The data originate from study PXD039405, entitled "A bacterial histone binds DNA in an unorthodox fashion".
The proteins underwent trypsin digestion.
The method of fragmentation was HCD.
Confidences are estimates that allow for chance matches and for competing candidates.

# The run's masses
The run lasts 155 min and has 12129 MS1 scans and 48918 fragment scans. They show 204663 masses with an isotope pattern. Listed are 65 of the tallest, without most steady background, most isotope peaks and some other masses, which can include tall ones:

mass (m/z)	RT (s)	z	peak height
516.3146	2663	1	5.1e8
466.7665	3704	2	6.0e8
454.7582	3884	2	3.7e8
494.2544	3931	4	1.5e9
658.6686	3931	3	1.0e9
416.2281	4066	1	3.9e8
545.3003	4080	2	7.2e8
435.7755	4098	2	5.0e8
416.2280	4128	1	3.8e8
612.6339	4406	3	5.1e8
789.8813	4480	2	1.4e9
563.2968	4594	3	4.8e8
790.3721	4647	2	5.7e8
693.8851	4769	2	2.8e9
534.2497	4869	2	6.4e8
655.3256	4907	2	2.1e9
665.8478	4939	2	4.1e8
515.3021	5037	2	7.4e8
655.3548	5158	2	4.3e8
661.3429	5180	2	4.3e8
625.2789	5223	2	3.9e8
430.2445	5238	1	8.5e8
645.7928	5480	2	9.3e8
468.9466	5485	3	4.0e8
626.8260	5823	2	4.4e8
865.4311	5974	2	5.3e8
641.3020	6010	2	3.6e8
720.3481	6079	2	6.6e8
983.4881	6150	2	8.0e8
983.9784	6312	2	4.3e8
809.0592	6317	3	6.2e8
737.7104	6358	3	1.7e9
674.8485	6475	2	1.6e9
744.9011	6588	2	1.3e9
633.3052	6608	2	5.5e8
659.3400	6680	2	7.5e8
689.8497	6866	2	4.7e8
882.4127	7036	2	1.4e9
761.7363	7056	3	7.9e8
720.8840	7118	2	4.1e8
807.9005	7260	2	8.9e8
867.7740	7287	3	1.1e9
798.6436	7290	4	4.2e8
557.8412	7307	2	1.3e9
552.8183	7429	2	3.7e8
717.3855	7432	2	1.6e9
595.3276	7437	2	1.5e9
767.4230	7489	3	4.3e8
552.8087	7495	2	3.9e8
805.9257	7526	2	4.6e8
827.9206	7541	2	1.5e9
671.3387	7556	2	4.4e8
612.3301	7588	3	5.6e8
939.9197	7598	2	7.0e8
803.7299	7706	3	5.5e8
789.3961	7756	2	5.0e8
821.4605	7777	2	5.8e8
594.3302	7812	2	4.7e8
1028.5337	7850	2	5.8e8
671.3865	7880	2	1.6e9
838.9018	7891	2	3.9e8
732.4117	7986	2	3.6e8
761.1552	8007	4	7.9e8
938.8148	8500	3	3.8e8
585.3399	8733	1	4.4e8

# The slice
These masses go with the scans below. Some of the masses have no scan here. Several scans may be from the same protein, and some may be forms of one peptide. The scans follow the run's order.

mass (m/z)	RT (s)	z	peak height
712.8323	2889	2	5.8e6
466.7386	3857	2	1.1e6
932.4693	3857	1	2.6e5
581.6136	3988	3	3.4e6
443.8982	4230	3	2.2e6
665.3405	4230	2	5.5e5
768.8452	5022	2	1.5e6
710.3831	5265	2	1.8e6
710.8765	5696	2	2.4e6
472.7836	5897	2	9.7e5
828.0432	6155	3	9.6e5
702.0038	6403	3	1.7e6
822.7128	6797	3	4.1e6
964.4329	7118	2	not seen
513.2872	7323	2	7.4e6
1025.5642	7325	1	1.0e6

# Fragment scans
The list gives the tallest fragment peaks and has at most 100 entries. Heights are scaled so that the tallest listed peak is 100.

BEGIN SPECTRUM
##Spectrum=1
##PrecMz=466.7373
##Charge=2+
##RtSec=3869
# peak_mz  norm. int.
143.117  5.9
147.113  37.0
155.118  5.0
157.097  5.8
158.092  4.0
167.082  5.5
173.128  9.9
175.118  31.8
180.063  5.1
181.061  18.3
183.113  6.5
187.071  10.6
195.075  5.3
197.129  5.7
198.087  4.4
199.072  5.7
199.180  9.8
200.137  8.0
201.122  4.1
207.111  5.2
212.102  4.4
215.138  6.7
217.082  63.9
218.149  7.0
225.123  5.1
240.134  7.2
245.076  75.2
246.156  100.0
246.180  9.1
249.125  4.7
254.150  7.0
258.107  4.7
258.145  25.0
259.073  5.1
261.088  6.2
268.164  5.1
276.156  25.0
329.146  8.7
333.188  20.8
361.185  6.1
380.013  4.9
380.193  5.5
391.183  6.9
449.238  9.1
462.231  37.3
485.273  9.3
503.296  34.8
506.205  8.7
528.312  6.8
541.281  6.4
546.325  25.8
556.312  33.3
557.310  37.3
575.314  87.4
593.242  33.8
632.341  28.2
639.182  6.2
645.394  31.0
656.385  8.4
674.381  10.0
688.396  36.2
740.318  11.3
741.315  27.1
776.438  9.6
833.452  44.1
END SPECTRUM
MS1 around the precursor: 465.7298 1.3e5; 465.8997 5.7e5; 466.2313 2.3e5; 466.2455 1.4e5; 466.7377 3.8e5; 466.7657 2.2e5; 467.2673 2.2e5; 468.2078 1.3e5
ID: DEILTDAR
Conf.: very strong
From: Deoxyribodipyrimidine photolyase-class I (phr, Q6ML17)
Fragment ions:
  175.118 y1 +R
  246.156 y2 +A
  361.185 y3 +D
  462.231 y4 +T
  575.314 y5 +L
  688.396 y6 +I
  245.076 b2 +DE
  158.092 y1-17
  557.310 y5-18
  217.082 a2
  187.071 int(DA)
  197.129 int(LT-18)
  215.138 int(LT)
Further peaks fit a co-eluting peptide: VGMVNTLAK [z=2] - y1 147.113, b2 157.097, y2 218.149, y5 546.325, y6 645.394, y7 776.438, y8 833.452

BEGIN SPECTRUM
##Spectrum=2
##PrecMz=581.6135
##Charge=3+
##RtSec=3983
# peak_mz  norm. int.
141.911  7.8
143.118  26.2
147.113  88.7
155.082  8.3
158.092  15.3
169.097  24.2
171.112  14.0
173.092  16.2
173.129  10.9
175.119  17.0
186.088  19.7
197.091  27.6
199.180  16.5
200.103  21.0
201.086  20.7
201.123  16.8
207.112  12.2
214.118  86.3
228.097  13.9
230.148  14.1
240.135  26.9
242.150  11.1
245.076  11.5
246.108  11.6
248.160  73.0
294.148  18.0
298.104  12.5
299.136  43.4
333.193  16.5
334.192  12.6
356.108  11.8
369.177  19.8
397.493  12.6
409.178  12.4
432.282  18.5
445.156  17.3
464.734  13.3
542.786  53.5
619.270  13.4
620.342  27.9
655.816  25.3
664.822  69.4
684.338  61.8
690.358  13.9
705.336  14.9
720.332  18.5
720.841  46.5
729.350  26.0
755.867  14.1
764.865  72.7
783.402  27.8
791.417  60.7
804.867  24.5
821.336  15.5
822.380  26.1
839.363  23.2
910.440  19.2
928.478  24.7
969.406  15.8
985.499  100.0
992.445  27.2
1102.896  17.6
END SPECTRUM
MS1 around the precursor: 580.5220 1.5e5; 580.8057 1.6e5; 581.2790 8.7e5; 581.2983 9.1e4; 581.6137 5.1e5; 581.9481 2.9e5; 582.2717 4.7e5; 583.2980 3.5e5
ID: unassigned

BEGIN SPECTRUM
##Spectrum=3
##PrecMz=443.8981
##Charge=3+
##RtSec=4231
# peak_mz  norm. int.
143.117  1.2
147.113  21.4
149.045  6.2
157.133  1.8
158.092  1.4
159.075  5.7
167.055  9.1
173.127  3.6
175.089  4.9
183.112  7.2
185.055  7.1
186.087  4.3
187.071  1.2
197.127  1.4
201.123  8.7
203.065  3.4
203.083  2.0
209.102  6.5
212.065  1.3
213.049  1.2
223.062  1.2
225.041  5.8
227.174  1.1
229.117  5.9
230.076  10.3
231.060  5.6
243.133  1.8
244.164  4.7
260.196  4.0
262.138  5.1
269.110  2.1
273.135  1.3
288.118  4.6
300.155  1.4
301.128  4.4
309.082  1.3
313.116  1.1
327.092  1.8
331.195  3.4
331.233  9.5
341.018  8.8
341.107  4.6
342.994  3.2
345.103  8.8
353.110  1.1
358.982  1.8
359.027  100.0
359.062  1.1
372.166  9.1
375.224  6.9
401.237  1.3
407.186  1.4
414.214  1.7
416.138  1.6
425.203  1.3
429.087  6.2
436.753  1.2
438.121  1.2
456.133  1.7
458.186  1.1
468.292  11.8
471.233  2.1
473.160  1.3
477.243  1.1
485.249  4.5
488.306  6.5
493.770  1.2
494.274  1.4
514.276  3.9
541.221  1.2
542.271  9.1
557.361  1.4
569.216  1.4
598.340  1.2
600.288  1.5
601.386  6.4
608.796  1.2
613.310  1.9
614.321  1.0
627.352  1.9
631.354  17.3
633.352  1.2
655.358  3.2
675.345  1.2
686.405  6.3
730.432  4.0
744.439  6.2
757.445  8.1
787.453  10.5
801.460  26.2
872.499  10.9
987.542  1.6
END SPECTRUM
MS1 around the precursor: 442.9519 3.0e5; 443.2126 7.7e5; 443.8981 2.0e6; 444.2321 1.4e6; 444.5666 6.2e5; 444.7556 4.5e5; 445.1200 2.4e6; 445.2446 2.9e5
ID: LDDNAGLYHALK
Conf.: very strong
From: Deoxyribodipyrimidine photolyase-class I (phr, Q6ML17)
Fragment ions:
  147.113 y1 +K
  260.196 y2 +L
  331.233 y3 +A
  468.292 y4 +H
  631.354 y5 +Y
  744.439 y6 +L
  801.460 y7 +G
  401.237 y7^2
  872.499 y8 +A
  436.753 y8^2
  493.770 y9^2 +N
  608.796 y11^2 +DD
  229.117 b2 +LD
  458.186 b4 +DN
  614.321 y5-17
  600.288 y11-17^2
  569.216 b6-17
  201.123 a2
  345.103 int(DDN)
  372.166 int(YHA)
  414.214 int(LYH)
  416.138 int(DDNA)
  471.233 int(GLYH)
  485.249 int(LYHA)
  494.274 y9^2 iso1
Further peaks fit a co-eluting peptide: TGELILDK [z=2] - b2 159.075, y2 262.138, b3 288.118, y3 375.224, y4 488.306, y6 730.432, y7 787.453

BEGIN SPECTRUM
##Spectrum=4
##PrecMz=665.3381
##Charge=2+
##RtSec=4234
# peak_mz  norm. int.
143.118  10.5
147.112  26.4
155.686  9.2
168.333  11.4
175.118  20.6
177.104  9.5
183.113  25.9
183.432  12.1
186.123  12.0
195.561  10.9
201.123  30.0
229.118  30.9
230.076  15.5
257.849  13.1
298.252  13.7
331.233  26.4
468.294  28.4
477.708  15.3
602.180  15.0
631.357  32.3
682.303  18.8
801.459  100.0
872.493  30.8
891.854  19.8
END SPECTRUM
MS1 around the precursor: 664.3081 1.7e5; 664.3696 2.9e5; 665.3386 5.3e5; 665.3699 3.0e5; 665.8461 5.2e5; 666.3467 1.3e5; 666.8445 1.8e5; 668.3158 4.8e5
Same neutral mass as scan 3, in a different charge state and at about the same time. Recurring here: that scan's b2, y1, y3, y4, y5, y7 and y8.
ID: LDDNAGLYHALK
Conf.: strong
From: Deoxyribodipyrimidine photolyase-class I (phr, Q6ML17)
Fragment ions:
  147.112 y1 +K
  331.233 y3 +AL
  468.294 y4 +H
  631.357 y5 +Y
  801.459 y7 +GL
  872.493 y8 +A
  229.118 b2 +LD
  682.303 b7-17
  201.123 a2
  230.076 int(DN)

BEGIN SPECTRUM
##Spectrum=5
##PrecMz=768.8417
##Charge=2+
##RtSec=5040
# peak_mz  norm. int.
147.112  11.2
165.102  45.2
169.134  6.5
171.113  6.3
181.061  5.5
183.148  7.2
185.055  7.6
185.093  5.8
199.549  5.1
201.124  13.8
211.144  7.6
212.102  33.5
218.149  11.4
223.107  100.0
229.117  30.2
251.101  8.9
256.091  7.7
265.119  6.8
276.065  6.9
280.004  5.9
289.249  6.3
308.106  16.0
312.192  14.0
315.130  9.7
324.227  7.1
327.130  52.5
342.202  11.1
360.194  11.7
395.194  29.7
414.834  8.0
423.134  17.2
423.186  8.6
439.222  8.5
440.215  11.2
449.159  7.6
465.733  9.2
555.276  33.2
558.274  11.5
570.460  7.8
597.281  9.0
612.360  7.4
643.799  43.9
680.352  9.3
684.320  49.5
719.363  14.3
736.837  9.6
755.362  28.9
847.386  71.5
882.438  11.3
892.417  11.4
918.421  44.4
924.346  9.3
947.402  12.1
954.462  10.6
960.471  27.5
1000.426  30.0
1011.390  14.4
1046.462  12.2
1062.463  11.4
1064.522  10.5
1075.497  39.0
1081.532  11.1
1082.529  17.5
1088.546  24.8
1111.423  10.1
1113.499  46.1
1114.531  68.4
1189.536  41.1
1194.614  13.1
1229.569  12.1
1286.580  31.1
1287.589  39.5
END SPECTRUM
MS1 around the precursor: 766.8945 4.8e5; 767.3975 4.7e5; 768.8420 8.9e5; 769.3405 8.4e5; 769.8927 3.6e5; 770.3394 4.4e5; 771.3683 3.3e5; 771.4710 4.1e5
ID: SYPNDLYESSYAK
Conf.: strong
From: Deoxyribodipyrimidine photolyase-class I (phr, Q6ML17)
Fragment ions:
  147.112 y1 +K
  218.149 y2 +A
  555.276 y5 +SSY
  684.320 y6 +E
  847.386 y7 +Y
  960.471 y8 +L
  1075.497 y9 +D
  1189.536 y10 +N
  1286.580 y11 +P
  643.799 y11^2
  251.101 b2 +SY
  201.124 y2-17
  223.107 a2
  327.130 int(PND)
  440.215 int(PNDL)
  1287.589 y11 iso1

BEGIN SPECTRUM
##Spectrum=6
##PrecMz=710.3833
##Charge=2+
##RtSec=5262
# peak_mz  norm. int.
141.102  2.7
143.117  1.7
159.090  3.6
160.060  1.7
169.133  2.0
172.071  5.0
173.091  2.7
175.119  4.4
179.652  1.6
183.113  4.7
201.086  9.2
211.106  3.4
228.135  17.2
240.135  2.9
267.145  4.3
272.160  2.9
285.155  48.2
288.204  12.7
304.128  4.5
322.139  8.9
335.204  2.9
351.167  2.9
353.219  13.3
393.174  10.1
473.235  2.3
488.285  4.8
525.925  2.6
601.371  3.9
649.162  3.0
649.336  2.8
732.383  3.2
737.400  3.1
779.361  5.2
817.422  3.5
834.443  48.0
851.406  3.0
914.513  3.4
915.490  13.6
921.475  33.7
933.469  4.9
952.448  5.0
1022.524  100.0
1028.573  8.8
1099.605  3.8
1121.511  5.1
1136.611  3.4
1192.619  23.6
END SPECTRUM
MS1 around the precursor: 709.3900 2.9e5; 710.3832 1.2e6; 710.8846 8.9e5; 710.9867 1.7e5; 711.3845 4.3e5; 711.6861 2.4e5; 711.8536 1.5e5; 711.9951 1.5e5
ID: INGITSPNAYTLR
Conf.: very strong
From: Lipoprotein (Bd3144, Q6MIL1)
Fragment ions:
  175.119 y1 +R
  288.204 y2 +L
  737.400 y6
  834.443 y7 +P
  921.475 y8 +S
  1022.524 y9 +T
  1192.619 y11 +GI
  228.135 b2 +IN
  285.155 b3 +G
  817.422 y7-17
  211.106 b2-17
  267.145 b3-18
  172.071 int(NG)
  272.160 int(GIT)

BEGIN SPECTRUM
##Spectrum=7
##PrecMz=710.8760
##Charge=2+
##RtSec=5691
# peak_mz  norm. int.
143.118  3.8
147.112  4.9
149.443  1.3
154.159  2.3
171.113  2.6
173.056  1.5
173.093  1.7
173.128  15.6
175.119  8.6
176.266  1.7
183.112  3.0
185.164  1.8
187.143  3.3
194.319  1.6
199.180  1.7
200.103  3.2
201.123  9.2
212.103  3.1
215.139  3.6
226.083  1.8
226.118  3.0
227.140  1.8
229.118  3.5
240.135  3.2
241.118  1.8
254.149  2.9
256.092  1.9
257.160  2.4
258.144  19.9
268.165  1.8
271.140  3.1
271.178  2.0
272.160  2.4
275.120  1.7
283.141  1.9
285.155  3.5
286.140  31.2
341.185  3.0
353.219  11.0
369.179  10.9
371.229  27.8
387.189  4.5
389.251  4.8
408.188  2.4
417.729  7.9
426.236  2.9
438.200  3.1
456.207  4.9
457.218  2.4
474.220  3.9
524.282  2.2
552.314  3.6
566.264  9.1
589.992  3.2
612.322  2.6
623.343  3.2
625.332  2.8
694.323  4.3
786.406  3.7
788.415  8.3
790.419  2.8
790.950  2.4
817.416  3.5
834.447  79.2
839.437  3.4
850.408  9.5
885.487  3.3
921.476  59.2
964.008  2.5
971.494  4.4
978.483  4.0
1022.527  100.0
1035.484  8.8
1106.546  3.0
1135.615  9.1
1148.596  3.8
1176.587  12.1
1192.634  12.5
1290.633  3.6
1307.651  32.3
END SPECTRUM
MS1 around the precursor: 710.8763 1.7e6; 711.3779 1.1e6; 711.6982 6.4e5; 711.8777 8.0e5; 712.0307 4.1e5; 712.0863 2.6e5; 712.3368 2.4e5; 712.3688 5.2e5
Compared with scan 6, the neutral mass is about 0.99 Da heavier. Shared peaks include scan 6's y1, y7, y8, y9 and y11. Shifted by that mass: scan 6's b2 to 229.118, b3 to 286.140.
ID: IN(deam)GITSPNAYTLR
Conf.: very strong
From: Lipoprotein (Bd3144, Q6MIL1)
Fragment ions:
  175.119 y1 +R
  389.251 y3 +TL
  552.314 y4 +Y
  834.447 y7 +PNA
  417.729 y7^2
  921.476 y8 +S
  1022.527 y9 +T
  1135.615 y10 +I
  1192.634 y11 +G
  1307.651 y12 +N(deam)
  229.118 b2 +IN(deam)
  286.140 b3 +G
  271.178 y2-17
  817.416 y7-17
  1290.633 y12-17
  201.123 a2
  258.144 a3
  143.118 int(GI-28)
  171.113 int(GI)
  173.056 int(N(deam)G)
  187.143 int(IT-28)
  212.103 int(PN)
  215.139 int(IT)
  254.149 int(GIT-18)
  272.160 int(GIT)
  283.141 int(PNA)
  387.189 int(N(deam)GIT)

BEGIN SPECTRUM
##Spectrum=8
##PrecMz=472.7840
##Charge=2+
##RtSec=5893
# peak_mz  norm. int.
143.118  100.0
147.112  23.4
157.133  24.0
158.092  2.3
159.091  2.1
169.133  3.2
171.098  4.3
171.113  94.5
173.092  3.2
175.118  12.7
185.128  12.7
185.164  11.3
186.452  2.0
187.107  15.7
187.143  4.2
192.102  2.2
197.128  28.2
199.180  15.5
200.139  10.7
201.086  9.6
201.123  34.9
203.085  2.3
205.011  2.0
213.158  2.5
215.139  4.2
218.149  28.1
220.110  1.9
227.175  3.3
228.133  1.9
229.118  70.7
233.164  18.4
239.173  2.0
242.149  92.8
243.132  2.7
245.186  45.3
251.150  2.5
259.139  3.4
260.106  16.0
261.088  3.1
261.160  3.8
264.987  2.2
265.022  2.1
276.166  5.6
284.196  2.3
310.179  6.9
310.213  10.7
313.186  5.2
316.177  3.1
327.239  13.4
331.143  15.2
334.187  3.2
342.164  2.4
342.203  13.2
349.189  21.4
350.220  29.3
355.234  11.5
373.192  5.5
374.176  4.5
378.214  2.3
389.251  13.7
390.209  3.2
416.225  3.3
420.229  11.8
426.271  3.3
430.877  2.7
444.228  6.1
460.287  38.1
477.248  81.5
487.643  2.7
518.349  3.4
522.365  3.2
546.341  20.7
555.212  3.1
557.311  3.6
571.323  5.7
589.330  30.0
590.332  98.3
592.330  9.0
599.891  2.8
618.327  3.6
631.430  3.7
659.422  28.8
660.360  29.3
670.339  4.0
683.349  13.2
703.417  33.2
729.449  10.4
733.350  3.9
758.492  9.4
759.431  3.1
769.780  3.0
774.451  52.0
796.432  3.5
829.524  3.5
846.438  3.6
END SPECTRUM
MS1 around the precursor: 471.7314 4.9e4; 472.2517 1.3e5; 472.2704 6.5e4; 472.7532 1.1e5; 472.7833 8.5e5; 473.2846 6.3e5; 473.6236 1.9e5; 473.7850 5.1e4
ID: GLALIGAMAK
Conf.: very strong
From: Lipoprotein (Bd3144, Q6MIL1)
Fragment ions:
  147.112 y1 +K
  218.149 y2 +A
  349.189 y3 +M
  420.229 y4 +A
  477.248 y5 +G
  590.332 y6 +I
  703.417 y7 +L
  774.451 y8 +A
  171.113 b2 +GL
  242.149 b3 +A
  355.234 b4 +L
  200.139 y2-18
  201.123 y2-17
  143.118 a2
  327.239 a4
  157.133 int(LA-28)
  185.128 int(LA)
  199.180 int(LI-28)
  203.085 int(AM)
  227.175 int(LI)
  260.106 int(GAM)
  284.196 int(LIG)
  331.143 int(GAMA)
  373.192 int(IGAM)
Further peaks fit a co-eluting peptide: VLHPVLVAEALTR [z=3] - y1 175.118, b2 213.158, y2 276.166, b3 350.220, y3 389.251, y4 460.287, b5 546.341, y5 589.330, b6 659.422, b7 758.492, y7 759.431, b8 829.524

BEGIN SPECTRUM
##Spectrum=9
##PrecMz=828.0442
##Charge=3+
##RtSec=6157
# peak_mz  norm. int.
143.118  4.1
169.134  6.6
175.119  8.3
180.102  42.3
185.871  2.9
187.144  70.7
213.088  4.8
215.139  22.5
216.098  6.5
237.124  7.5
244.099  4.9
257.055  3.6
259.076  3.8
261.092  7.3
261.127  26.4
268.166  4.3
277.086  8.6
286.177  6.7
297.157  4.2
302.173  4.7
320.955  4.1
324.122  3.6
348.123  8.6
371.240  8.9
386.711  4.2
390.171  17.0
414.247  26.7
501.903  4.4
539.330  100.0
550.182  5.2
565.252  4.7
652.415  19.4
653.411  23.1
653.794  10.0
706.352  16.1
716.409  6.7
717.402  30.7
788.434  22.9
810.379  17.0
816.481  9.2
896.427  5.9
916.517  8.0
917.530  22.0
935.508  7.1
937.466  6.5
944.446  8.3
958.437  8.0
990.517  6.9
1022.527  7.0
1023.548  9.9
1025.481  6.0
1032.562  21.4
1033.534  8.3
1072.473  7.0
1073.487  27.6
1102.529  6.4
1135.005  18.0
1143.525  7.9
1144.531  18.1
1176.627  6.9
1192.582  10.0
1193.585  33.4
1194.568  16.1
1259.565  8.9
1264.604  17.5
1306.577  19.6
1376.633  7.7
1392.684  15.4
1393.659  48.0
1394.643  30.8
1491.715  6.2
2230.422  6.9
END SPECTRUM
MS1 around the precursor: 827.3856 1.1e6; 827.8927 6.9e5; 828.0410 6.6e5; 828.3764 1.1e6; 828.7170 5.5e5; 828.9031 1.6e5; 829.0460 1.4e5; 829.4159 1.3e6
ID: TLSDEM(ox)AVEAIYANHDYEPAAR
Conf.: strong
From: Deoxyribodipyrimidine photolyase-class I (phr, Q6ML17)
Fragment ions:
  175.119 y1 +R
  414.247 y4 +PAA
  706.352 y6 +YE
  958.437 y8 +HD
  1072.473 y9 +N
  1143.525 y10 +A
  1306.577 y11 +Y
  653.794 y11^2
  810.379 y14^2 +EAI
  215.139 b2 +TL
  302.173 b3 +S
  187.144 a2
  348.123 int(EM(ox)A)

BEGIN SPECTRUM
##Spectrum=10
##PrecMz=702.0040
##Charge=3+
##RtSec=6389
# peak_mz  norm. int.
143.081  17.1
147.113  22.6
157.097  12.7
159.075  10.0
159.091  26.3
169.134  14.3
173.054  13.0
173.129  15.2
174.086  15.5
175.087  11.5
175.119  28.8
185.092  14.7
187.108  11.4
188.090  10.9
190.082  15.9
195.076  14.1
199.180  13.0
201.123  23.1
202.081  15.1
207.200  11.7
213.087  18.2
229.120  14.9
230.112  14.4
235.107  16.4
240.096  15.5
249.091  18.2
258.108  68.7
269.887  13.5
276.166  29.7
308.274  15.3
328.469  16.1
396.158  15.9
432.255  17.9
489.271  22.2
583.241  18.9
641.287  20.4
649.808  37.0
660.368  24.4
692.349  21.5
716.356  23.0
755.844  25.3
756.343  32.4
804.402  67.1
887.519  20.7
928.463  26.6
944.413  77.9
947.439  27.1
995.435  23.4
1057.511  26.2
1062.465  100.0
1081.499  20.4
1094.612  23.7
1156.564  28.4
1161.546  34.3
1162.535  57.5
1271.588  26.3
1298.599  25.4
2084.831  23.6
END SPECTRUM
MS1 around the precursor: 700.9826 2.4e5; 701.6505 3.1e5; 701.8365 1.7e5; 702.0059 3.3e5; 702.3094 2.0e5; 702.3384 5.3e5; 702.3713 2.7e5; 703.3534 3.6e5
ID: no reliable match

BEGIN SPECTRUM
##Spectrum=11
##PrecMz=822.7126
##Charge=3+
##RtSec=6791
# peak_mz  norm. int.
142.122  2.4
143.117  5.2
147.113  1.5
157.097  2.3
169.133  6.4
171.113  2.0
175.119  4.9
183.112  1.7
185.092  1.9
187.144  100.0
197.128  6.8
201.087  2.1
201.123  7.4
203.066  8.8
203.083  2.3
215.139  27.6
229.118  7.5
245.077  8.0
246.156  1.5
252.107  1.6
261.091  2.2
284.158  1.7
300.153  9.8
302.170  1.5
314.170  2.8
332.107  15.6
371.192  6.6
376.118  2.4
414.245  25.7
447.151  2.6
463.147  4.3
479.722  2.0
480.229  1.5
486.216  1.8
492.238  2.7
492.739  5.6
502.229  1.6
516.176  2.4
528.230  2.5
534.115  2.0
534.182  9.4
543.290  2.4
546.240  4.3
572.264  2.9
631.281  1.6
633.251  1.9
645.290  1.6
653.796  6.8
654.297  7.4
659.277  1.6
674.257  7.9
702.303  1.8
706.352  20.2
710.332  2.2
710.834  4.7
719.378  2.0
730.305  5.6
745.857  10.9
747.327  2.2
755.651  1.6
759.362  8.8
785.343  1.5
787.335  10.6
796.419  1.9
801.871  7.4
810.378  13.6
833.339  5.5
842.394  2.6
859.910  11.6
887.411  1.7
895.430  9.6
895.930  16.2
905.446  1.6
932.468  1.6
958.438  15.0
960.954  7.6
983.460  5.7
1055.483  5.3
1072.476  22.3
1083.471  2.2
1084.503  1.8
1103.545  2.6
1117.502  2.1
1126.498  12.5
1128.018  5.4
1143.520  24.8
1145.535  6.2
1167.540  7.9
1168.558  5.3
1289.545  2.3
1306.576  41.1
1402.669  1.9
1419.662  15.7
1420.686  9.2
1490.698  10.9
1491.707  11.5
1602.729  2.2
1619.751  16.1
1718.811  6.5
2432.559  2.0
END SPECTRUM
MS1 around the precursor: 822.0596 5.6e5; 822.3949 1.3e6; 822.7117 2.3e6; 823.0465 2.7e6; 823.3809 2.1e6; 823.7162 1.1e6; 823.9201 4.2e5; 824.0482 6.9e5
Relative to scan 9, this peptide measures about 15.99 Da lighter. Shared peaks include scan 9's y4, y6, y8, y9, y10, y11, y11^2 and y14^2.
ID: TLSDEMAVEAIYANHDYEPAAR
Conf.: very strong
From: Deoxyribodipyrimidine photolyase-class I (phr, Q6ML17)
Fragment ions:
  175.119 y1 +R
  246.156 y2 +A
  414.245 y4 +PA
  543.290 y5 +E
  706.352 y6 +Y
  958.438 y8 +HD
  479.722 y8^2
  1072.476 y9 +N
  1143.520 y10 +A
  572.264 y10^2
  1306.576 y11 +Y
  653.796 y11^2
  1419.662 y12 +I
  710.332 y12^2
  1490.698 y13 +A
  745.857 y13^2
  1619.751 y14 +E
  810.378 y14^2
  1718.811 y15 +V
  859.910 y15^2
  895.430 y16^2 +A
  960.954 y17^2 +M
  1126.498 y20^2 +SDE
  215.139 b2 +TL
  302.170 b3 +S
  546.240 b5 +DE
  1289.545 y11-17
  645.290 y11-17^2
  1602.729 y14-17
  801.871 y14-17^2
  1117.502 y20-18^2
  197.128 b2-18
  284.158 b3-18
  528.230 b5-18
  659.277 b6-18
  730.305 b7-18
  187.144 a2
  143.117 int(AV-28)
  171.113 int(AV)
  183.112 int(LS-18)
  201.087 int(EA)
  201.123 int(LS)
  203.066 int(SD)
  203.083 int(MA)
  229.118 int(VE)
  245.077 int(DE)
  252.107 int(NH)
  261.091 int(EM)
  300.153 int(AVE)
  314.170 int(EAI)
  332.107 int(SDE)
  371.192 int(AVEA)
  376.118 int(DEM)
  447.151 int(DEMA)
  463.147 int(SDEM)
  654.297 y11^2 iso1
  895.930 y16^2 iso1
  1491.707 y13 iso1

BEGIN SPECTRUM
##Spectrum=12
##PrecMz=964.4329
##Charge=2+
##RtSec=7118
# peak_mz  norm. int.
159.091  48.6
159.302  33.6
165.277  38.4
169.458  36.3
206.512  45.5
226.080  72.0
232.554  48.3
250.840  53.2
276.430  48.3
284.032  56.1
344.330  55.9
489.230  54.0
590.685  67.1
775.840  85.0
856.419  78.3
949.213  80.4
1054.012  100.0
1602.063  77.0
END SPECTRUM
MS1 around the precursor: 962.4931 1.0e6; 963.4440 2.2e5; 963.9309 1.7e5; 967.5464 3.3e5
ID: unassigned

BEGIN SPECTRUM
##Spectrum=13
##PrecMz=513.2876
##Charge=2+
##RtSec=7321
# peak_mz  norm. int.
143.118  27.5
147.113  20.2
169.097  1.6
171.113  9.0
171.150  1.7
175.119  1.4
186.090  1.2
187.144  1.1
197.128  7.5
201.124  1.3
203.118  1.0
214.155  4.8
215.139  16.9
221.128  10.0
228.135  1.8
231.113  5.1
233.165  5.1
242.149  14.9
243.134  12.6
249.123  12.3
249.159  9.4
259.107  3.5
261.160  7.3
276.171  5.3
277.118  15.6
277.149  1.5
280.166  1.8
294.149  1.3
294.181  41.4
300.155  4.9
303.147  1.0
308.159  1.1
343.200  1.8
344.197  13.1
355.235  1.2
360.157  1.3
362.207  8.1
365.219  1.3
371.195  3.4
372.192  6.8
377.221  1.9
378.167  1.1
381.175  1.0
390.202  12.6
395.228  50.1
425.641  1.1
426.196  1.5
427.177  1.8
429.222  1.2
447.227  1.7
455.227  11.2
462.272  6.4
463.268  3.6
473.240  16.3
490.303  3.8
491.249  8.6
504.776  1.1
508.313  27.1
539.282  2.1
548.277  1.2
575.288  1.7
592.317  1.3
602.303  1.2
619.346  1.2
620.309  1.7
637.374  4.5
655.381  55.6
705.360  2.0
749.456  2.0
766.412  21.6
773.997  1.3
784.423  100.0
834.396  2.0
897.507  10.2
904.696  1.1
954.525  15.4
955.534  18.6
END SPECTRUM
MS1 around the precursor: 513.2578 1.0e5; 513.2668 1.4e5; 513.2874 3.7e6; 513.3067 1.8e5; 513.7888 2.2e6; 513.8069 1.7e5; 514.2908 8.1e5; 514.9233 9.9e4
ID: AGIEFLTFK
Conf.: very strong
From: Deoxyribodipyrimidine photolyase-class I (phr, Q6ML17)
Fragment ions:
  147.113 y1 +K
  294.181 y2 +F
  395.228 y3 +T
  508.313 y4 +L
  655.381 y5 +F
  784.423 y6 +E
  897.507 y7 +I
  954.525 y8 +G
  242.149 b3 +AGI
  371.195 b4 +E
  276.171 y2-18
  377.221 y3-18
  490.303 y4-18
  637.374 y5-18
  766.412 y6-18
  214.155 a3
  343.200 a4
  504.776 prec-17^2
  143.118 int(GI-28)
  171.113 int(GI)
  187.144 int(LT-28)
  197.128 int(LT-18)
  215.139 int(LT)
  221.128 int(TF-28)
  231.113 int(TF-18)
  233.165 int(FL-28)
  243.134 int(IE)
  249.123 int(TF)
  259.107 int(EF-18)
  261.160 int(FL)
  277.118 int(EF)
  300.155 int(GIE)
  344.197 int(FLT-18)
  362.207 int(FLT)
  372.192 int(IEF-18)
  390.202 int(IEF)
  491.249 int(EFLT)
  955.534 y8 iso1

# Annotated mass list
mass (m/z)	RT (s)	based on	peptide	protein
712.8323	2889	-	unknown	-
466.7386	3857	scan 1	DEILTDAR	phr
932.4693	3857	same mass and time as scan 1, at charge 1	DEILTDAR	phr
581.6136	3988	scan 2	unknown	-
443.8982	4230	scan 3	LDDNAGLYHALK	phr
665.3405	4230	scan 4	LDDNAGLYHALK	phr
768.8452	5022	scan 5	SYPNDLYESSYAK	phr
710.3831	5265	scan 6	INGITSPNAYTLR	Lipoprotein (Q6MIL1)
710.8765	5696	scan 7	IN(deam)GITSPNAYTLR	Lipoprotein (Q6MIL1)
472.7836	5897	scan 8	GLALIGAMAK	Lipoprotein (Q6MIL1)
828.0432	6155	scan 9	TLSDEM(ox)AVEAIYANHDYEPAAR	phr
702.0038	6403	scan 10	unknown	-
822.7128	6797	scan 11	TLSDEMAVEAIYANHDYEPAAR	phr
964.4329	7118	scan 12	unknown	-
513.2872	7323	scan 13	AGIEFLTFK	phr
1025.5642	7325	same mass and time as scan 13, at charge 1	AGIEFLTFK	phr

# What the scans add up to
- Scans 1, 3, 4, 5, 9, 11 and 13: 5 peptides of Deoxyribodipyrimidine photolyase-class I (phr, Q6ML17). These scans cover residues 15-26, 87-108, 121-129, 137-144 and 168-180 of its 435 residues.
- Scans 6, 7 and 8: 2 peptides of Lipoprotein (Bd3144, Q6MIL1). These scans cover residues 54-66 and 124-133 of its 240 residues.